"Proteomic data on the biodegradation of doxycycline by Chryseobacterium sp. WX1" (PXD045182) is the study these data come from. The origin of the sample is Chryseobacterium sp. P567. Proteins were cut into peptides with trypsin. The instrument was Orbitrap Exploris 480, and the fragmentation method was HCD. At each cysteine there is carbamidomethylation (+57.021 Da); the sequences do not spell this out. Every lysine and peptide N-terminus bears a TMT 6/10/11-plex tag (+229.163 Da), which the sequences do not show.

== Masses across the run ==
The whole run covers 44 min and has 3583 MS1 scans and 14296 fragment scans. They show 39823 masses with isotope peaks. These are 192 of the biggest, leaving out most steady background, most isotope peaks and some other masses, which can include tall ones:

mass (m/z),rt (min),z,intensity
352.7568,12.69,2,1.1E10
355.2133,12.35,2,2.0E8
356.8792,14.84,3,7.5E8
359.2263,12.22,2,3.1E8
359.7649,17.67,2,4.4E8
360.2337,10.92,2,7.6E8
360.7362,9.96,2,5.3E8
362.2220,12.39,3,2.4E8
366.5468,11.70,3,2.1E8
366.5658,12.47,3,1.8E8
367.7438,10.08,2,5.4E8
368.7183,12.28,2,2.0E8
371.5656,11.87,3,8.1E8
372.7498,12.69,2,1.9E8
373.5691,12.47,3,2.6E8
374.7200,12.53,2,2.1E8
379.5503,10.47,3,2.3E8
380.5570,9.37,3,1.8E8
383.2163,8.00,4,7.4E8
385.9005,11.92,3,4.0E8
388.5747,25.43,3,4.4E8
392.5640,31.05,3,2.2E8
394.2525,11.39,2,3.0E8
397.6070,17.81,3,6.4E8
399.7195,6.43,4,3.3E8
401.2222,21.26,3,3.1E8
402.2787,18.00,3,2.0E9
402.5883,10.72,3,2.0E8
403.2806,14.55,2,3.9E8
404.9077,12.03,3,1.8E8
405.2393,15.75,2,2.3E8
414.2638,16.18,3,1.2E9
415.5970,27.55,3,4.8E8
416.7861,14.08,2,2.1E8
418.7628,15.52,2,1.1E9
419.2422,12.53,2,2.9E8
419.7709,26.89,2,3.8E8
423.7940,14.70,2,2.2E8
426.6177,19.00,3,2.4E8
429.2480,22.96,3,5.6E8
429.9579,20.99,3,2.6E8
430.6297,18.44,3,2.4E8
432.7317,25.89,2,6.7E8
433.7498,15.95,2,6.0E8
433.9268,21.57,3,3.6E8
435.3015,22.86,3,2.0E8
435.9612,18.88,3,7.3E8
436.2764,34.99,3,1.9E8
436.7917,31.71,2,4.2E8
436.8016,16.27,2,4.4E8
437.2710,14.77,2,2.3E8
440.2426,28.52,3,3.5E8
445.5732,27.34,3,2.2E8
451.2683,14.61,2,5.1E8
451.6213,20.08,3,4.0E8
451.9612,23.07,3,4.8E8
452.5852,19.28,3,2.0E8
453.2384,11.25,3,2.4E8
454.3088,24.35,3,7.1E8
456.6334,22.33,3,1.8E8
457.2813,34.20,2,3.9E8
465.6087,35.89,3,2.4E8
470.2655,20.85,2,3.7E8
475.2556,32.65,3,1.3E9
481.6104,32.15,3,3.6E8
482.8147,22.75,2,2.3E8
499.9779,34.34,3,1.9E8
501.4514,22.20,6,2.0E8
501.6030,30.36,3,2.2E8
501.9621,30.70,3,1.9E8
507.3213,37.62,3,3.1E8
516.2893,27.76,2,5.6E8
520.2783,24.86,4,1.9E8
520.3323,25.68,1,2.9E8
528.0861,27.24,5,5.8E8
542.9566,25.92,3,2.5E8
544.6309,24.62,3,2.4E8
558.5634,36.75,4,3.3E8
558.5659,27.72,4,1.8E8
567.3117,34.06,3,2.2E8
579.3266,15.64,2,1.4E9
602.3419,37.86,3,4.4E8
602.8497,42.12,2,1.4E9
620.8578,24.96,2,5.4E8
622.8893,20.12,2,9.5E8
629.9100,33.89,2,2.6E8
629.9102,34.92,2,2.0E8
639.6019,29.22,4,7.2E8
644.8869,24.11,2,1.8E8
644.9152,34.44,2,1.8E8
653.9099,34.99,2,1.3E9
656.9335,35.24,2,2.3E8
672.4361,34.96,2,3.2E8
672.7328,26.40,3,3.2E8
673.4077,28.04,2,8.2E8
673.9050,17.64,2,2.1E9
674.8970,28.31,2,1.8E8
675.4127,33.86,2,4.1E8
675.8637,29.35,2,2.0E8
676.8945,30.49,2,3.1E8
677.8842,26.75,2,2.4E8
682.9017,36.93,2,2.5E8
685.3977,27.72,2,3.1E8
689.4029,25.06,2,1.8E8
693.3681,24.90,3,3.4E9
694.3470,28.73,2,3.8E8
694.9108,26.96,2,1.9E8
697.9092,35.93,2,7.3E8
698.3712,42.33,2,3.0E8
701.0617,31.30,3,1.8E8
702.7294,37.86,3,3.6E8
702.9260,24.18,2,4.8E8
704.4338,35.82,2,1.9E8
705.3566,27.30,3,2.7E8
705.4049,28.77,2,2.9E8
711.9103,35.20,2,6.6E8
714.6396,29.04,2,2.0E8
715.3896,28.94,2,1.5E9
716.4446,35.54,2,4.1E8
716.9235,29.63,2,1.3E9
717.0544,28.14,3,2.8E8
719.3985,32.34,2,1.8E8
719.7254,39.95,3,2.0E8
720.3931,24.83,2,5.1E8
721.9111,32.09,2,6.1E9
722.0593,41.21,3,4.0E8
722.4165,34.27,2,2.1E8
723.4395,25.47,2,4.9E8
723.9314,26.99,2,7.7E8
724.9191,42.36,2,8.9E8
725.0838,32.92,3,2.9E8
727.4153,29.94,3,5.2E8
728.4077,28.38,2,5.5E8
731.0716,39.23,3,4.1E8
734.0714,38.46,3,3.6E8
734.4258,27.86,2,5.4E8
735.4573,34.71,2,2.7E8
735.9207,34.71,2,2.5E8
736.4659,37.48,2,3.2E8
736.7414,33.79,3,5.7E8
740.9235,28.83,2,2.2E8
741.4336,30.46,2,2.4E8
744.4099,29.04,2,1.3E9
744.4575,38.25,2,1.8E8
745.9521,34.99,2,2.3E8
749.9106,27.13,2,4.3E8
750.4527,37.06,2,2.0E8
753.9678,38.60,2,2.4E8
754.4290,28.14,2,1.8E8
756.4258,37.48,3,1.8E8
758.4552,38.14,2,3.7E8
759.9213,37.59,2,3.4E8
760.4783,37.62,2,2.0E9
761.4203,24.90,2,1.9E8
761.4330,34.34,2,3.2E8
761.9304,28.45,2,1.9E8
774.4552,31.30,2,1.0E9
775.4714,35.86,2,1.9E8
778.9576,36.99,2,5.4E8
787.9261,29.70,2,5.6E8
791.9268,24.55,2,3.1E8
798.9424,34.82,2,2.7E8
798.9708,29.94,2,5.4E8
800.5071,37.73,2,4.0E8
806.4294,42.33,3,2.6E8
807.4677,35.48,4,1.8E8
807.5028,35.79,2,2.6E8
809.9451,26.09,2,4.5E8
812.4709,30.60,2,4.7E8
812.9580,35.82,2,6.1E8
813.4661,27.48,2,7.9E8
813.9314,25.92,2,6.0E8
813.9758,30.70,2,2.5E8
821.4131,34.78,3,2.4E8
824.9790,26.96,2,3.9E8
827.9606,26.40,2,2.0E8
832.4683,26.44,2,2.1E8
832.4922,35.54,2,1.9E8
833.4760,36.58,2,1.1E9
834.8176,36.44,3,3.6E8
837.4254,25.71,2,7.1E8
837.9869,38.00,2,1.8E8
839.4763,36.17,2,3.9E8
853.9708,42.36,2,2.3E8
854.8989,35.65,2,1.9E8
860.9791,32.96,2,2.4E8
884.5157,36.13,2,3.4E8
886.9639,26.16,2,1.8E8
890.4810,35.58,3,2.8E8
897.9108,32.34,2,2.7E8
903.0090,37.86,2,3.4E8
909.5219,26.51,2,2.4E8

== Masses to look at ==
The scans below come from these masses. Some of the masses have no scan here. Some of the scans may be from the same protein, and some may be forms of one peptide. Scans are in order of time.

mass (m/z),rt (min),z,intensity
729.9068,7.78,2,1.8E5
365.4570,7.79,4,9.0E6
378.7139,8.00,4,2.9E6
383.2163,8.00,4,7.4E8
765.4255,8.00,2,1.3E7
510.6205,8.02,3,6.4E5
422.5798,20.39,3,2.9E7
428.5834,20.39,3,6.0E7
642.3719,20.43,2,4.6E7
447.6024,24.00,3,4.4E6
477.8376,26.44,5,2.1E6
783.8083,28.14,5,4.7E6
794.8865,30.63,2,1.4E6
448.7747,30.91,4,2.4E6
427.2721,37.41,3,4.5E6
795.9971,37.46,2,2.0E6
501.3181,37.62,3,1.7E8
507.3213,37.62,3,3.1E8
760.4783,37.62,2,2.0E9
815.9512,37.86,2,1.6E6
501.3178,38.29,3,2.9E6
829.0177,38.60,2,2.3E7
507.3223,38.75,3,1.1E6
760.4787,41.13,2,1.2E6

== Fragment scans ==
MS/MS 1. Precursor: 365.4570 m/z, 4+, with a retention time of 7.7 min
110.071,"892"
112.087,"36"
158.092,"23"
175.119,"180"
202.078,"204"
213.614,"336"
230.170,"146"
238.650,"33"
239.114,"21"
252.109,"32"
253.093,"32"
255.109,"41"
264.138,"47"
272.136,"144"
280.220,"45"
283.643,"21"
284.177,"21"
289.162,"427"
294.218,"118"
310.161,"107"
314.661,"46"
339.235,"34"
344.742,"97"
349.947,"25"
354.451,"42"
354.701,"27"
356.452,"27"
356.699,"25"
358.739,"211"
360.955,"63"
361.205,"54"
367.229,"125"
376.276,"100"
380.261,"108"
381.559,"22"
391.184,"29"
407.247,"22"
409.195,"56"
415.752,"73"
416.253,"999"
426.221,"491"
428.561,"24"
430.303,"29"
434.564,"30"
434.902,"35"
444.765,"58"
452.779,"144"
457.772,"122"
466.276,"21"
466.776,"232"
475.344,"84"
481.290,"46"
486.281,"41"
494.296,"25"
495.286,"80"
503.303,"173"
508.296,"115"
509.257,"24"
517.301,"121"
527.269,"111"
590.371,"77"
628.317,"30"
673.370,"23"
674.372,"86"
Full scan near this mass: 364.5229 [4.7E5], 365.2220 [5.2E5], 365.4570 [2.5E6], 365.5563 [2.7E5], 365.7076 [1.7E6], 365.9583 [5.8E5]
Labelled peaks:
y1+ +R	175.119
y2+ +N	289.162
y3+ +H	426.221
y3++	213.614
y4+ +T	527.269
y4++	264.138
y5+ +T	628.317
y5++	314.661
b1++ +K	294.218
b2++ +E	358.739
b3++ +D	416.253
b4++ +T	466.776
b5++ +T	517.301
y1-NH3+	158.092
y2-NH3+	272.136
y3-NH3+	409.195
y4-H2O+	509.257
b3-H2O++	407.247
b4-H2O++	457.772
b5-H2O++	508.296
prec-H2O++++	360.955
prec-NH3++++	361.205
internal TH	239.114
internal HN	252.109
Imm-H	110.071
Imm-R-NH3	112.087
intact tag	230.170
Assignment: KEDTTHNR
Confidence: 0.99
Protein: Large ribosomal subunit protein bL17 (rplQ, A0A1Z3W7H4, Chryseobacterium indologenes)

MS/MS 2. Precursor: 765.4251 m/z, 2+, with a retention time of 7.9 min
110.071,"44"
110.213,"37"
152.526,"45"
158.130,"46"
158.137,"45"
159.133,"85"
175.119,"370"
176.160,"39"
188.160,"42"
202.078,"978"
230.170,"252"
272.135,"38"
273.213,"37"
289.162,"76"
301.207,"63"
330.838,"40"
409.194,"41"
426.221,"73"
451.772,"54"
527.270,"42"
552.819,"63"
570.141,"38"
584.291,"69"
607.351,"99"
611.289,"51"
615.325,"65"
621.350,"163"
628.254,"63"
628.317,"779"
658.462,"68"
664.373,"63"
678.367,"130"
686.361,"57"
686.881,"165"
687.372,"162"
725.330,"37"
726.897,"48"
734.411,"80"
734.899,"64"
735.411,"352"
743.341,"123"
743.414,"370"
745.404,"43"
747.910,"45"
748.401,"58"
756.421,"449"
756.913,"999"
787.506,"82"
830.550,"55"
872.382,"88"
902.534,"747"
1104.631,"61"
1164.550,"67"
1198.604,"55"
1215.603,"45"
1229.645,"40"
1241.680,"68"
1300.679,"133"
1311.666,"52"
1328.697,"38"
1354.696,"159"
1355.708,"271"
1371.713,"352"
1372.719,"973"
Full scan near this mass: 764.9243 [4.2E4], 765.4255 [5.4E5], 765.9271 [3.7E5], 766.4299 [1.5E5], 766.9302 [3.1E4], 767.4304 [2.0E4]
Compared with scan 1, this peptide measures about 71.04 Da heavier. Shared peaks include that scan's y1+, y2+, y3+, y4+ and y5+. Moved by the same mass, divided by the ion's charge: that scan's b3++ to 451.772 (b4++ here), b5++ to 552.819 (b6++ here).
Labelled peaks:
y1+ +R	175.119
y2+ +N	289.162
y3+ +H	426.221
y4+ +T	527.270
y5+ +T	628.317
y6+ +D	743.341
y7+ +E	872.382
y8+ +K	1229.645
y8++	615.325
b1+ +A	301.207
b2+ +K	658.462
b3+ +E	787.506
b4+ +D	902.534
b4++	451.772
b6+ +TT	1104.631
b6++	552.819
b7+ +H	1241.680
b7++	621.350
b8++ +N	678.367
y2-NH3+	272.135
y3-NH3+	409.194
y5-NH3+	611.289
y6-H2O+	725.330
a1+	273.213
prec-H2O++	756.421
prec-NH3++	756.913
Imm-H	110.071
intact tag	230.170
Assignment: AKEDTTHNR
Confidence: 0.99
Protein: Large ribosomal subunit protein bL17 (rplQ, A0A1Z3W7H4, Chryseobacterium indologenes)

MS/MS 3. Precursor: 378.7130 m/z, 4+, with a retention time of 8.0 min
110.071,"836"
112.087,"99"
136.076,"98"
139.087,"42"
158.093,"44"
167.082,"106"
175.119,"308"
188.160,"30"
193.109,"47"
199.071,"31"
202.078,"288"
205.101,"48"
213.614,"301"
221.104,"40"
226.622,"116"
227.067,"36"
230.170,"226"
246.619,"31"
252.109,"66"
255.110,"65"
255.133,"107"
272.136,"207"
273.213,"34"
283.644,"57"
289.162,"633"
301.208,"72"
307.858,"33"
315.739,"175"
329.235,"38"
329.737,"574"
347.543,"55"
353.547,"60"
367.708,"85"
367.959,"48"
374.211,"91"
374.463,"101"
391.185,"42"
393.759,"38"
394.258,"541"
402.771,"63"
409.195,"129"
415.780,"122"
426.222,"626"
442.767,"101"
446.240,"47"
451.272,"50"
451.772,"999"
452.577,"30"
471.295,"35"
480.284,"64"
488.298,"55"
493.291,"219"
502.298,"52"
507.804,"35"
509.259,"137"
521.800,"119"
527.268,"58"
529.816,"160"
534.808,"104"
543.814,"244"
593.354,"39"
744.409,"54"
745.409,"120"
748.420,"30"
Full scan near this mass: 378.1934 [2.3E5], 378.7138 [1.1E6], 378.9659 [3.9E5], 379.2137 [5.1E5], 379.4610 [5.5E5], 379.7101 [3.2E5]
Relative to scan 2, the neutral mass is about 18.01 Da lighter. The peaks in common include that scan's b1+, b4++, y1+, y2+ and y3+. Moved by the same mass, divided by the ion's charge: that scan's b6++ to 543.814, y4+ to 509.259.
Labelled peaks:
y1+ +R	175.119
y2+ +N	289.162
y3+ +H	426.222
y3++	213.614
y4+ +T[Dehydrated]	509.259
y4++	255.133
b1+ +A	301.208
b2++ +K	329.737
b3++ +E	394.258
b4++ +D	451.772
b5++ +T	502.298
b6++ +T[Dehydrated]	543.814
y1-NH3+	158.093
y2-NH3+	272.136
y3-NH3+	409.195
y3-NH3++	205.101
y4-NH3++	246.619
b4-H2O++	442.767
b5-H2O++	493.291
b6-H2O++	534.808
a1+	273.213
prec-H2O++++	374.211
internal T[Dehydrated]H-CO	193.109
internal T[Dehydrated]H	221.104
internal HN	252.109
Imm-H	110.071
Imm-R-NH3	112.087
intact tag	230.170
prec-H2O++++ isotope	374.463
Assignment: AKEDTT[Dehydrated]HNR
Confidence: 0.65
Close rivals: AKEDT[Dehydrated]THNR (0.20); other (0.15)
The site of the modification is ambiguous.
Protein: Large ribosomal subunit protein bL17 (rplQ, A0A1Z3W7H4, Chryseobacterium indologenes)

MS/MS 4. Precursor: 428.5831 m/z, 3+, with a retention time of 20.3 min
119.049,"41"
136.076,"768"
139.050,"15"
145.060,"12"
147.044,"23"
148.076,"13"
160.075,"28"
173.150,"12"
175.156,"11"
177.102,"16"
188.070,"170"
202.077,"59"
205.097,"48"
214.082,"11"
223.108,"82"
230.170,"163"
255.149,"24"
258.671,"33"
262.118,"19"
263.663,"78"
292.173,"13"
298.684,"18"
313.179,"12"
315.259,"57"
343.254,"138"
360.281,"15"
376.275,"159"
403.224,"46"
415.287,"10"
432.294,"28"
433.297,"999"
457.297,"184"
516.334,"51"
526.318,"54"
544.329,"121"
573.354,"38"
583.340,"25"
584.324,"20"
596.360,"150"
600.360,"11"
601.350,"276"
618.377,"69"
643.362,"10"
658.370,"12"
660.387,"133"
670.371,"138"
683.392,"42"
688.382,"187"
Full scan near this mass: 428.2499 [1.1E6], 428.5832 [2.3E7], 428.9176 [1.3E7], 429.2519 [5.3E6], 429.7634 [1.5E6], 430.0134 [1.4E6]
Labelled peaks:
y1+ +K	376.275
y2+ +G	433.297
y3+ +Y	596.360
y3++	298.684
y4+ +S	683.392
b1+ +I	343.254
b2+ +N	457.297
b3+ +S	544.329
b4+ +G	601.350
b5+ +S	688.382
y2-H2O+	415.287
b3-H2O+	526.318
b4-H2O+	583.340
b4-NH3+	584.324
b5-H2O+	670.371
a1+	315.259
a3+	516.334
a4+	573.354
a5+	660.387
internal SG	145.060
Imm-Y	136.076
intact tag	230.170
Assignment: INSGSYGK
Confidence: 0.98
Protein: 30S ribosomal protein THX (EU348_02050, A0A411DI24, Chryseobacterium indologenes)

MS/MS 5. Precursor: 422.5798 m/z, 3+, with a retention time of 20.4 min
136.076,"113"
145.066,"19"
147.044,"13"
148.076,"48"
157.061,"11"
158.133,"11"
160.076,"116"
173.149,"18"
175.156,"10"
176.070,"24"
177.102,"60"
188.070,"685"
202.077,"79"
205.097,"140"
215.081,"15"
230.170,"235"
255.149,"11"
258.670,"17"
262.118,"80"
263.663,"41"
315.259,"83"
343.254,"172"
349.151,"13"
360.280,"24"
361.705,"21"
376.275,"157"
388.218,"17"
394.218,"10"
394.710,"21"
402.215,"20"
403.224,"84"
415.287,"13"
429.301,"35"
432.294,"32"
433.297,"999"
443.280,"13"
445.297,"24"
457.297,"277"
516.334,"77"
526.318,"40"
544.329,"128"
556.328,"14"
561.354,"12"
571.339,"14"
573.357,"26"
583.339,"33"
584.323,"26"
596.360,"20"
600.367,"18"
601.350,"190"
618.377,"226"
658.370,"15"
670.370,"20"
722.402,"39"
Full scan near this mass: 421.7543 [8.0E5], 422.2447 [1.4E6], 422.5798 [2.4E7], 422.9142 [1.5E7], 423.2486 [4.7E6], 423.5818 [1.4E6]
Relative to scan 4, the neutral mass is about 18.01 Da lighter. Recurring here: scan 4's b1+, b2+, b3+, b4+, y1+, y2+ and y3+. Shifted by that mass: that scan's b5+ to 670.370.
Labelled peaks:
y1+ +K	376.275
y2+ +G	433.297
y3+ +Y	596.360
y5+ +GS[Dehydrated]	722.402
y5++	361.705
b1+ +I	343.254
b2+ +N	457.297
b3+ +S	544.329
b4+ +G	601.350
b5+ +S[Dehydrated]	670.370
y2-H2O+	415.287
b3-H2O+	526.318
b4-H2O+	583.339
b4-NH3+	584.323
a1+	315.259
a2+	429.301
a3+	516.334
a4+	573.357
Imm-Y	136.076
intact tag	230.170
Assignment: INSGS[Dehydrated]YGK
Confidence: 0.90
Protein: 30S ribosomal protein THX (EU348_02050, A0A411DI24, Chryseobacterium indologenes)

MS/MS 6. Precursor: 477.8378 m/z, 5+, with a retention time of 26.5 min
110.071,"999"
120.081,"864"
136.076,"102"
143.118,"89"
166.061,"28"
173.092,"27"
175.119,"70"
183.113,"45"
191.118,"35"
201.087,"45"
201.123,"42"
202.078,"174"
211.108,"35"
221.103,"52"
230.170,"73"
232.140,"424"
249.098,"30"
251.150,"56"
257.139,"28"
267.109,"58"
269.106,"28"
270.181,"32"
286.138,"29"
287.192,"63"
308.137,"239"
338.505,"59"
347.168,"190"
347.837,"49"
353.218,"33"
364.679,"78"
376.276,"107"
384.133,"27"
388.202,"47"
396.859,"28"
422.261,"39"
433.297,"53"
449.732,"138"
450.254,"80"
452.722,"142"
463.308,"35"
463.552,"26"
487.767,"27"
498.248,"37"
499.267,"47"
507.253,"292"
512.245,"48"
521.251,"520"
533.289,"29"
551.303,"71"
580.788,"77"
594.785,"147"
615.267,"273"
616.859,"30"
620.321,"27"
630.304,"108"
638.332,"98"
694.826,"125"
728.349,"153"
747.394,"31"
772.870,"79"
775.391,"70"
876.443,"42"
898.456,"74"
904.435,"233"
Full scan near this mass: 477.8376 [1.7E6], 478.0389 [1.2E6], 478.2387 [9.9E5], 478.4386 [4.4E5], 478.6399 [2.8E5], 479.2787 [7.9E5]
Labelled peaks:
y1+ +R	175.119
y2+ +G	232.140
y3+ +N[Deamidated]	347.168
y5+ +HM	615.267
y5++	308.137
y6+ +I	728.349
y6++	364.679
y8+ +GI	898.456
y8++	449.732
y9++ +V	499.267
b1+ +G	287.192
b2+ +Y	450.254
b3+ +T	551.303
b4+ +S	638.332
b5+ +H	775.391
b5++	388.202
b6+ +E	904.435
b6++	452.722
b7++ +H	521.251
b7+++	347.837
b8++ +F	594.785
b8+++	396.859
b9++ +A	630.304
b10++ +E	694.826
b10+++	463.552
b12++ +VG	772.870
b3-H2O+	533.289
b4-H2O+	620.321
b7-H2O++	512.245
a2+	422.261
a5+	747.394
a6+	876.443
internal AE-CO	173.092
internal AE	201.087
internal HE-H2O	249.098
internal IH	251.150
internal HE	267.109
internal HM	269.106
internal VGI	270.181
internal EVG	286.138
internal HMN[Deamidated]	384.133
Imm-H	110.071
Imm-F	120.081
Imm-Y	136.076
intact tag	230.170
Assignment: GYTSHEHFAEVGIIHMN[Deamidated]GR
Confidence: 0.99
Protein: Bacterial toxin 23 domain-containing protein (EU348_12670, A0A411DNN4, Chryseobacterium indologenes)

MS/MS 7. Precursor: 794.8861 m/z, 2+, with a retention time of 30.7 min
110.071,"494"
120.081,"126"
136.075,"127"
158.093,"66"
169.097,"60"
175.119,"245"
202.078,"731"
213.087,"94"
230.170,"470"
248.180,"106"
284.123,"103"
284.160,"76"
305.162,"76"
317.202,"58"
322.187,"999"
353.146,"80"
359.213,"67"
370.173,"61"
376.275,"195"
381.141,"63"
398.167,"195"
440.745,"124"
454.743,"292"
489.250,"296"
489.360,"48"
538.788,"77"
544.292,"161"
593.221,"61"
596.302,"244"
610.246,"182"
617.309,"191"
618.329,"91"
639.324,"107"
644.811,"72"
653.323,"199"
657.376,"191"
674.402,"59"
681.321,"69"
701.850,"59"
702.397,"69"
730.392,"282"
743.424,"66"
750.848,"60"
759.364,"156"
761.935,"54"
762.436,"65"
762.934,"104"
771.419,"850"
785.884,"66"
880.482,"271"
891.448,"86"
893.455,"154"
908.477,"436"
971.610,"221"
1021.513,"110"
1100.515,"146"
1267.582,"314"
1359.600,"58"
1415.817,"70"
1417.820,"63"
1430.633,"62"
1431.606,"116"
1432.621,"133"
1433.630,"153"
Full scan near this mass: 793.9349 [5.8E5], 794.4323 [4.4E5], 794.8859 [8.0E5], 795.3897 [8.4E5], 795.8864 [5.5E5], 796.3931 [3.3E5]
Labelled peaks:
y1+ +R	175.119
y2+ +F	322.187
y8+	1100.515
b1+ +S	317.202
b3+ +GD	489.250
b4+ +Q	617.309
b5+ +L	730.392
b6+ +Y	893.455
b7+ +Q	1021.513
b9+ +MD	1267.582
y1-NH3+	158.093
y2-NH3+	305.162
a5+	702.397
prec-H2O++	785.884
Imm-F	120.081
Imm-Y	136.075
intact tag	230.170
Assignment: SGDQLYQMDFR
Confidence: 0.99
Protein: Glucose-1-phosphate adenylyltransferase (EU348_07535, A0A411DL60, Chryseobacterium indologenes)

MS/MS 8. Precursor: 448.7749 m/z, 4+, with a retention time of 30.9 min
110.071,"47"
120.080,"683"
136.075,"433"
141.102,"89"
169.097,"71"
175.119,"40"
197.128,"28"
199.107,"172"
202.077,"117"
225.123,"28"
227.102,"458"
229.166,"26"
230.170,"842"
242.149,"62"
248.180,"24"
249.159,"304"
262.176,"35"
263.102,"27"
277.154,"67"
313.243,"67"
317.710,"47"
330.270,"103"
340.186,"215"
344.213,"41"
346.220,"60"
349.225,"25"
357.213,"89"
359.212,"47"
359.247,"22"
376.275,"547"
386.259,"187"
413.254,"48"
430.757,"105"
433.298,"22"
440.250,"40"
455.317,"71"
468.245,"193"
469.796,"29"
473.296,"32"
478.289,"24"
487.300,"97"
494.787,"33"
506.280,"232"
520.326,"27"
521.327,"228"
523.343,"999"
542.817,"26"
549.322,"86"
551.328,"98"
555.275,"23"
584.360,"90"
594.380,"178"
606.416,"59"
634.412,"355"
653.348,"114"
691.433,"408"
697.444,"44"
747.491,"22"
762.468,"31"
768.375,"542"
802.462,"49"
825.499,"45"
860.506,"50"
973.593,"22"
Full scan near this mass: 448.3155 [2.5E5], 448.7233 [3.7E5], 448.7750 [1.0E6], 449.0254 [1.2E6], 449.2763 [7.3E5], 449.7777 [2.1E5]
Labelled peaks: none made
Assignment: no peptide assigned

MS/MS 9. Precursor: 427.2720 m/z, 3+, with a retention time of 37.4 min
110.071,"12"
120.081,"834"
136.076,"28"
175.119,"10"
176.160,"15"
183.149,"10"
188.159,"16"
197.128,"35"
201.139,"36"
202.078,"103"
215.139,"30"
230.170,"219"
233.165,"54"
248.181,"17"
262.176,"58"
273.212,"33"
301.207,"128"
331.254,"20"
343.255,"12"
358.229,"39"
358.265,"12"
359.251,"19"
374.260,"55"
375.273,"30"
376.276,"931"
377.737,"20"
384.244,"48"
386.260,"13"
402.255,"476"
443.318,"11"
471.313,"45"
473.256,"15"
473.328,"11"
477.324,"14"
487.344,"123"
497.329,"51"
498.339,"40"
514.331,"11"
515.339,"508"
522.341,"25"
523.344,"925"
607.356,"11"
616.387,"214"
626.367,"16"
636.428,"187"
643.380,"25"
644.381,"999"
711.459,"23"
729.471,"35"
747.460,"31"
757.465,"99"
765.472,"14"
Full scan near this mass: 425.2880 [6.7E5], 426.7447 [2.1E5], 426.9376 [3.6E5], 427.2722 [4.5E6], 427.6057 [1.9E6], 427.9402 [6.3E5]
Labelled peaks:
y1+ +K	376.276
y2+ +F	523.344
y2++	262.176
y3+ +L	636.428
y4+ +E	765.472
b1+ +A	301.207
b2+ +T	402.255
b3+ +L	515.339
b4+ +E	644.381
b5+ +L	757.465
y1-H2O+	358.265
y1-NH3+	359.251
y4-H2O+	747.460
b2-H2O+	384.244
b3-H2O+	497.329
b4-H2O+	626.367
a1+	273.212
a2+	374.260
a3+	487.344
a4+	616.387
a5+	729.471
internal TL-H2O	197.128
internal TL	215.139
Imm-F	120.081
intact tag	230.170
Assignment: ATLELFK
Confidence: 0.90
Protein: 3'-5' exonuclease (EU348_13665, A0A411DP75, Chryseobacterium indologenes)

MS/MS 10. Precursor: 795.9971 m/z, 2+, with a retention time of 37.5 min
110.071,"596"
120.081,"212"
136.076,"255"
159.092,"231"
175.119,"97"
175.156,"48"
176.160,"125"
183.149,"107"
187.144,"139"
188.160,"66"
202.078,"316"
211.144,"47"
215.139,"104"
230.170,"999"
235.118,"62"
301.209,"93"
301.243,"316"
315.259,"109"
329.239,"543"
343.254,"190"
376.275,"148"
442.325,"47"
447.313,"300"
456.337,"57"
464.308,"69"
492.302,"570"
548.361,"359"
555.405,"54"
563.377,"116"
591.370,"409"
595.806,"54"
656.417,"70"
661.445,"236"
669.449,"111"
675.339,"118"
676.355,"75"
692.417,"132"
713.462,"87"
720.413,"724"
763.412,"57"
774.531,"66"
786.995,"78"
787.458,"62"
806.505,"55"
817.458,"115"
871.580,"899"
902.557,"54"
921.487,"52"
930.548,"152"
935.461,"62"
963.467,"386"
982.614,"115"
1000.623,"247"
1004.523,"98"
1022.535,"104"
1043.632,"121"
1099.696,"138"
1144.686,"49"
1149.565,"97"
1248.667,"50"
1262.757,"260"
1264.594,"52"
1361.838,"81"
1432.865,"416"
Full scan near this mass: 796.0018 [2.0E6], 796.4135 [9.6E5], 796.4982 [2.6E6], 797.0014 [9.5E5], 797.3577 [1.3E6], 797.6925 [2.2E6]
Labelled peaks:
y2+ +KA	447.313
y3+ +T	548.361
y4+ +L	661.445
y5+ +L	774.531
y6+ +P	871.580
y7+ +E	1000.623
y8+ +V	1099.696
y9+ +Y	1262.757
b1+ +V	329.239
b2+ +Y	492.302
b3+ +V	591.370
b4+ +E	720.413
b5+ +P	817.458
b6+ +L	930.548
b7+ +L	1043.632
b8+ +T	1144.686
y7-H2O+	982.614
a1+	301.243
a2+	464.308
a3+	563.377
a4+	692.417
a6+	902.557
prec-H2O++	786.995
internal PL-CO	183.149
internal LT-CO	187.144
internal PL	211.144
internal LT	215.139
Imm-Y	136.076
intact tag	230.170
Assignment: VYVEPLLTKA
Confidence: 0.99
Protein: Large ribosomal subunit protein bL17 (rplQ, A0A1Z3W7H4, Chryseobacterium indologenes)

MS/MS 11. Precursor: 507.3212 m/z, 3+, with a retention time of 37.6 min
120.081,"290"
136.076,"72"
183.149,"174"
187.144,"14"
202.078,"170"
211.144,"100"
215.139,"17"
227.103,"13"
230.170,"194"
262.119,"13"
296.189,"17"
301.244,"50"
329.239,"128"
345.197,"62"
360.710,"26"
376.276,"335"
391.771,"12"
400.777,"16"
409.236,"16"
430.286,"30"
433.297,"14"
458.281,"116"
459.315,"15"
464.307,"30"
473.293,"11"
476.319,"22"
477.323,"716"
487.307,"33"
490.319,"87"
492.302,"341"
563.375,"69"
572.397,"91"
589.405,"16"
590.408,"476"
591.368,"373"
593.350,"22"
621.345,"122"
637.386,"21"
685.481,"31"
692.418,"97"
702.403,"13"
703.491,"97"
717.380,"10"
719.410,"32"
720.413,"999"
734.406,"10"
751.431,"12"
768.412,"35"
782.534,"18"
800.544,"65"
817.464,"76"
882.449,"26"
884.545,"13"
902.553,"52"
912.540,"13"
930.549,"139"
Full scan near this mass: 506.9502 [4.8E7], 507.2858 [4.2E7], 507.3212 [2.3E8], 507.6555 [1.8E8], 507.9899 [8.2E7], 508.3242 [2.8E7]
Compared with scan 10, the neutral mass is about 71.04 Da lighter. Shared peaks include that scan's b1+, b2+, b3+, b4+, b5+ and b6+. Moved by the same mass: scan 10's y2+ to 376.276 (y1+ here), y3+ to 477.323 (y2+ here), y4+ to 590.408 (y3+ here), y5+ to 703.491 (y4+ here), y6+ to 800.544 (y5+ here).
Labelled peaks:
y1+ +K	376.276
y2+ +T	477.323
y3+ +L	590.408
y4+ +L	703.491
y5+ +P	800.544
y5++	400.777
b1+ +V	329.239
b2+ +Y	492.302
b3+ +V	591.368
b4+ +E	720.413
b5+ +P	817.464
b6+ +L	930.549
y2-H2O+	459.315
y3-H2O+	572.397
y4-H2O+	685.481
y5-H2O+	782.534
y5-H2O++	391.771
b4-H2O+	702.403
b6-H2O+	912.540
a1+	301.244
a2+	464.307
a3+	563.375
a4+	692.418
a6+	902.553
internal PL-CO	183.149
internal LT-CO	187.144
internal PL	211.144
internal LT	215.139
internal EP	227.103
Imm-Y	136.076
intact tag	230.170
Assignment: VYVEPLLTK
Confidence: 0.99
Protein: Large ribosomal subunit protein bL17 (rplQ, A0A1Z3W7H4, Chryseobacterium indologenes)

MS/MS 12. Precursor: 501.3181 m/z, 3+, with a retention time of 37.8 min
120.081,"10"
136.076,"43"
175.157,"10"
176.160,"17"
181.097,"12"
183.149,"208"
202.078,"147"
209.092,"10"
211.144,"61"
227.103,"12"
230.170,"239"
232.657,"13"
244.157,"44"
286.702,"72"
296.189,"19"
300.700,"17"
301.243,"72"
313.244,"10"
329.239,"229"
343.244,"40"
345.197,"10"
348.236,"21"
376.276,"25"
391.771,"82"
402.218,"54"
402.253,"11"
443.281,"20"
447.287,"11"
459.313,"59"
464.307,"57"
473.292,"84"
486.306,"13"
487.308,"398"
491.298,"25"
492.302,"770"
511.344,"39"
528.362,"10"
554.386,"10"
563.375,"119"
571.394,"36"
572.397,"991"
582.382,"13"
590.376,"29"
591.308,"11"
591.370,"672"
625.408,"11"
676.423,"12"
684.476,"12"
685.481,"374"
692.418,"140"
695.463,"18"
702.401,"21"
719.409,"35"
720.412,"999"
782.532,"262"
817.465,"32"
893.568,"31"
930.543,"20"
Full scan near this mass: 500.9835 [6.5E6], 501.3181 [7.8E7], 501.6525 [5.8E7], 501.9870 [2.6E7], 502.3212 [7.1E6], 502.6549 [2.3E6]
Compared with scan 11, this peptide measures about 18.01 Da lighter. The peaks in common include scan 11's b1+, b2+, b3+, b4+, b5+, b6+ and y1+. Shifted by that mass, divided by the ion's charge: scan 11's y2+ to 459.313, y3+ to 572.397, y4+ to 685.481, y5+ to 782.532, y5++ to 391.771.
Labelled peaks:
y1+ +K	376.276
y2+ +T[Dehydrated]	459.313
y3+ +L	572.397
y3++	286.702
y4+ +L	685.481
y4++	343.244
y5+ +P	782.532
y5++	391.771
b1+ +V	329.239
b2+ +Y	492.302
b3+ +V	591.370
b4+ +E	720.412
b5+ +P	817.465
b6+ +L	930.543
y3-H2O+	554.386
y6-H2O+	893.568
y6-H2O++	447.287
b4-H2O+	702.401
a1+	301.243
a2+	464.307
a3+	563.375
a4+	692.418
internal PL-CO	183.149
internal EP-H2O	209.092
internal PL	211.144
internal EP	227.103
Imm-Y	136.076
intact tag	230.170
Assignment: VYVEPLLT[Dehydrated]K
Confidence: 0.90
Protein: Large ribosomal subunit protein bL17 (rplQ, A0A1Z3W7H4, Chryseobacterium indologenes)

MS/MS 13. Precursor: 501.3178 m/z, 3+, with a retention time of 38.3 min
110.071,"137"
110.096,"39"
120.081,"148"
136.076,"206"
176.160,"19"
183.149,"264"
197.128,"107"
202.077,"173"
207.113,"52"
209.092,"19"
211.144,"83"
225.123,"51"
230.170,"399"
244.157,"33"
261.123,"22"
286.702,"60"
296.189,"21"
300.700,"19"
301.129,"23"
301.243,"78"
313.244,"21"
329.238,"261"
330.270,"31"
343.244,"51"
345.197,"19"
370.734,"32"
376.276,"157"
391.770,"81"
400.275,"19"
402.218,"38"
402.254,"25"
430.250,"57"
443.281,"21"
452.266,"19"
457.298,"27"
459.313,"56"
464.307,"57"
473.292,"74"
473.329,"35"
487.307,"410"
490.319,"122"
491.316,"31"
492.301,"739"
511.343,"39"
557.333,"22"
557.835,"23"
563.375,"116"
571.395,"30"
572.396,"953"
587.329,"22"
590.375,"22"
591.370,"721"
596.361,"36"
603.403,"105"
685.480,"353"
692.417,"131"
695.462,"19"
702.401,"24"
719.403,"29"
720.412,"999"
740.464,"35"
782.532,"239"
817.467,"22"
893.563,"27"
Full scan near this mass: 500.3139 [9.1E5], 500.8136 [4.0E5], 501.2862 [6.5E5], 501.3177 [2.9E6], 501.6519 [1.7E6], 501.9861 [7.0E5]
The same precursor as scan 12. The peaks in common include that scan's y1+, y2+, y3+, y3++, y4+, y4++, y5+ and y5++.
Labelled peaks:
y1+ +K	376.276
y2+ +T[Dehydrated]	459.313
y3+ +L	572.396
y3++	286.702
y4+ +L	685.480
y4++	343.244
y5+ +P	782.532
y5++	391.770
b1+ +V	329.238
b2+ +Y	492.301
b3+ +V	591.370
b4+ +E	720.412
b5+ +P	817.467
y6-H2O+	893.563
b4-H2O+	702.401
a1+	301.243
a2+	464.307
a3+	563.375
a4+	692.417
internal PL-CO	183.149
internal LT[Dehydrated]	197.128
internal PL	211.144
Imm-Y	136.076
intact tag	230.170
Assignment: VYVEPLLT[Dehydrated]K
Confidence: 0.90
Protein: Large ribosomal subunit protein bL17 (rplQ, A0A1Z3W7H4, Chryseobacterium indologenes)

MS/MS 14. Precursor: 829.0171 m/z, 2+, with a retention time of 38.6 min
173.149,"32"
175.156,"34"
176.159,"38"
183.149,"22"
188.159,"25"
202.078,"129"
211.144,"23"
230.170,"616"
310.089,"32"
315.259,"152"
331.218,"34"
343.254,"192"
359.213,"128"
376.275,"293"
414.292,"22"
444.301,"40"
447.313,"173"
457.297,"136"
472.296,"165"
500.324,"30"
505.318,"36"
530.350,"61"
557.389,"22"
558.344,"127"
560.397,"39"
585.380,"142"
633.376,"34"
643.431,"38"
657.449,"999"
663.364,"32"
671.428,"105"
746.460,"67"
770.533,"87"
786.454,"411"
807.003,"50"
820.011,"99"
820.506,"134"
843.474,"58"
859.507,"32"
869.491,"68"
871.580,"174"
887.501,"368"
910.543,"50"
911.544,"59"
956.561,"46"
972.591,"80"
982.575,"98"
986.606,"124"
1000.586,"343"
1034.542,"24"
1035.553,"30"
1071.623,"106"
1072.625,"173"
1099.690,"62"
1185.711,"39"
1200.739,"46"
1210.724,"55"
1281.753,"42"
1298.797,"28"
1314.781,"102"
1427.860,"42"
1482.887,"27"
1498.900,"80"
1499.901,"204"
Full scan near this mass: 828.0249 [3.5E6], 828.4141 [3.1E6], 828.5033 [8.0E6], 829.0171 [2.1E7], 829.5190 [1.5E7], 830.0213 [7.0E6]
Labelled peaks:
y1+ +K	376.275
y2+ +A	447.313
y3+ +L	560.397
y4+ +P	657.449
y5+ +I	770.533
y6+ +T	871.580
y7+ +D	986.606
y8+ +L	1099.690
y9+ +T	1200.739
y10+ +N	1314.781
b1+ +I	343.254
b2+ +N	457.297
b3+ +T	558.344
b4+ +L	671.428
b5+ +D	786.454
b6+ +T	887.501
b7+ +I	1000.586
b9+ +PL	1210.724
b10+ +A	1281.753
b6-H2O+	869.491
b7-H2O+	982.575
a1+	315.259
a3+	530.350
a4+	643.431
a6+	859.507
a7+	972.591
prec-H2O++	820.011
prec-NH3++	820.506
internal IP-CO	183.149
internal IP	211.144
intact tag	230.170
Assignment: INTLDTIPLAK
Confidence: 0.99
Protein: 3'-5' exonuclease (EU348_13665, A0A411DP75, Chryseobacterium indologenes)

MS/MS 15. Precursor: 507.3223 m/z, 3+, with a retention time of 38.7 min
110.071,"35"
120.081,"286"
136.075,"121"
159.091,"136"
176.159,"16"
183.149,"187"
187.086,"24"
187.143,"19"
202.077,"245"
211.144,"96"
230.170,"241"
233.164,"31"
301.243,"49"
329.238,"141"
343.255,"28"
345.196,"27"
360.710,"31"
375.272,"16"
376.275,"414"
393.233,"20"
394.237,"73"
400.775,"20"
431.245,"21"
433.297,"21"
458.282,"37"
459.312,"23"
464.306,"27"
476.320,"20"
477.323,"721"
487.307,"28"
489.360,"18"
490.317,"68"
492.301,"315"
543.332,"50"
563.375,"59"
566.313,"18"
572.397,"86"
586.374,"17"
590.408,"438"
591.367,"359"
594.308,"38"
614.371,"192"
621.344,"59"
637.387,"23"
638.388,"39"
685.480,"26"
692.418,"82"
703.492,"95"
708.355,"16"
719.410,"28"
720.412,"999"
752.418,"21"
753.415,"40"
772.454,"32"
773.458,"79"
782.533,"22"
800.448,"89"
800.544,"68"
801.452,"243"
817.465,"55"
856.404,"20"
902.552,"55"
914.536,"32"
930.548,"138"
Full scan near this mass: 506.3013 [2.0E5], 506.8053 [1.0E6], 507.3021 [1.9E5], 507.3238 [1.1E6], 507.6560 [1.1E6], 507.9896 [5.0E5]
The same precursor as scan 11. Recurring here: that scan's b5+, b6+, y1+, y2+, y3+, y4+, y5+ and y5++.
Labelled peaks:
y1+ +K	376.275
y2+ +T	477.323
y3+ +L	590.408
y4+ +L	703.492
y5+ +P	800.544
y5++	400.775
b1+ +V	329.238
b2+ +Y	492.301
b3+ +V	591.367
b4+ +E	720.412
b5+ +P	817.465
b6+ +L	930.548
y2-H2O+	459.312
y3-H2O+	572.397
y4-H2O+	685.480
y5-H2O+	782.533
a1+	301.243
a2+	464.306
a3+	563.375
a4+	692.418
a6+	902.552
internal PL-CO	183.149
internal PL	211.144
Imm-Y	136.075
intact tag	230.170
Assignment: VYVEPLLTK
Confidence: 0.99
Protein: Large ribosomal subunit protein bL17 (rplQ, A0A1Z3W7H4, Chryseobacterium indologenes)

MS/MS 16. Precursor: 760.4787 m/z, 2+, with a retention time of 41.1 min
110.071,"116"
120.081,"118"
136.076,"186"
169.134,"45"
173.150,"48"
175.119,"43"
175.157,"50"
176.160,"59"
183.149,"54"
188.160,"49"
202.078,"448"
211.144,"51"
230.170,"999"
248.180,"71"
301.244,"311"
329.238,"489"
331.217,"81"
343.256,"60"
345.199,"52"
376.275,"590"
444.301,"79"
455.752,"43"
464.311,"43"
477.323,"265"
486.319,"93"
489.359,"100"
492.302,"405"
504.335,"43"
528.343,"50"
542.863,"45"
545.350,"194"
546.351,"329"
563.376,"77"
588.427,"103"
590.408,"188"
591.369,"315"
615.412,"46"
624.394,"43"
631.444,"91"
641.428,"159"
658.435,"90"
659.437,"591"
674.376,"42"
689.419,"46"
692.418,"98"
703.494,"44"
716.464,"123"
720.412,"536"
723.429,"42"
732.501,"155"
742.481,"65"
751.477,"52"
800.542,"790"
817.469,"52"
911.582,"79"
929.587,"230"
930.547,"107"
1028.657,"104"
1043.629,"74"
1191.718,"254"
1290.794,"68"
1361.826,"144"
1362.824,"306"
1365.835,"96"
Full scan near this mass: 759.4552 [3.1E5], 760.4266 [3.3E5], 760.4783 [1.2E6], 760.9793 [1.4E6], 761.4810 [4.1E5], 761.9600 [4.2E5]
The same neutral mass as scan 11, in a different charge state, but 4 min later. Recurring here: scan 11's b4+, b5+, b6+, y1+, y2+, y3+, y4+ and y5+.
Labelled peaks:
y1+ +K	376.275
y2+ +T	477.323
y3+ +L	590.408
y4+ +L	703.494
y5+ +P	800.542
y6+ +E	929.587
y7+ +V	1028.657
y8+ +Y	1191.718
b1+ +V	329.238
b2+ +Y	492.302
b3+ +V	591.369
b4+ +E	720.412
b5+ +P	817.469
b6+ +L	930.547
b7+ +L	1043.629
y6-H2O+	911.582
a1+	301.244
a2+	464.311
a3+	563.376
a4+	692.418
prec-H2O++	751.477
internal PL-CO	183.149
internal PL	211.144
Imm-Y	136.076
intact tag	230.170
Assignment: VYVEPLLTK
Confidence: 0.99
Protein: Large ribosomal subunit protein bL17 (rplQ, A0A1Z3W7H4, Chryseobacterium indologenes)

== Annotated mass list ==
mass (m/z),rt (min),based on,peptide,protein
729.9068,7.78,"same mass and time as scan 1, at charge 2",KEDTTHNR,rplQ
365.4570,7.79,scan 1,KEDTTHNR,rplQ
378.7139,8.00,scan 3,AKEDTT[Dehydrated]HNR (site uncertain),rplQ
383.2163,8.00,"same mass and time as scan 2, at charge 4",AKEDTTHNR,rplQ
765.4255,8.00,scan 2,AKEDTTHNR,rplQ
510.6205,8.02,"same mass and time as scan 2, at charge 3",AKEDTTHNR,rplQ
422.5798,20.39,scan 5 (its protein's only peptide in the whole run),INSGS[Dehydrated]YGK,30S ribosomal protein THX (A0A411DI24) (rests on one peptide)
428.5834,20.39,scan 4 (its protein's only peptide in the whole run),INSGSYGK,30S ribosomal protein THX (A0A411DI24) (rests on one peptide)
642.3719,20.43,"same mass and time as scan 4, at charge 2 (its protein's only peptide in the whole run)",INSGSYGK,30S ribosomal protein THX (A0A411DI24) (rests on one peptide)
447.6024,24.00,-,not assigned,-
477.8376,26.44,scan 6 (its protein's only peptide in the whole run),GYTSHEHFAEVGIIHMN[Deamidated]GR,Bacterial toxin 23 domain-containing protein (A0A411DNN4) (rests on one peptide)
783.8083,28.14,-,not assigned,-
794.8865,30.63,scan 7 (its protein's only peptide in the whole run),SGDQLYQMDFR,Glucose-1-phosphate adenylyltransferase (A0A411DL60) (rests on one peptide)
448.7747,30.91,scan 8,not assigned,-
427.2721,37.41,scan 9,ATLELFK,3'-5' exonuclease (A0A411DP75)
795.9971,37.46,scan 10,VYVEPLLTKA,rplQ
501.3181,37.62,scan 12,VYVEPLLT[Dehydrated]K,rplQ
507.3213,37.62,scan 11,VYVEPLLTK,rplQ
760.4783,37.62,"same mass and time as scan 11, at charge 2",VYVEPLLTK,rplQ
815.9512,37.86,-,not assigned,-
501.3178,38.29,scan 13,VYVEPLLT[Dehydrated]K,rplQ
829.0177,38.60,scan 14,INTLDTIPLAK,3'-5' exonuclease (A0A411DP75)
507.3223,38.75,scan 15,VYVEPLLTK,rplQ
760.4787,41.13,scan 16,VYVEPLLTK,rplQ

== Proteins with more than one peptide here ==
- Scans 1, 2, 3, 10, 11, 12, 13, 15 and 16: 4 peptides of Large ribosomal subunit protein bL17 (rplQ, A0A1Z3W7H4, Chryseobacterium indologenes). These scans cover residues 46-63 of its 173 residues.
- Scans 9 and 14: 2 peptides of 3'-5' exonuclease (EU348_13665, A0A411DP75, Chryseobacterium indologenes). These scans cover residues 108-118 and 152-158 of its 407 residues.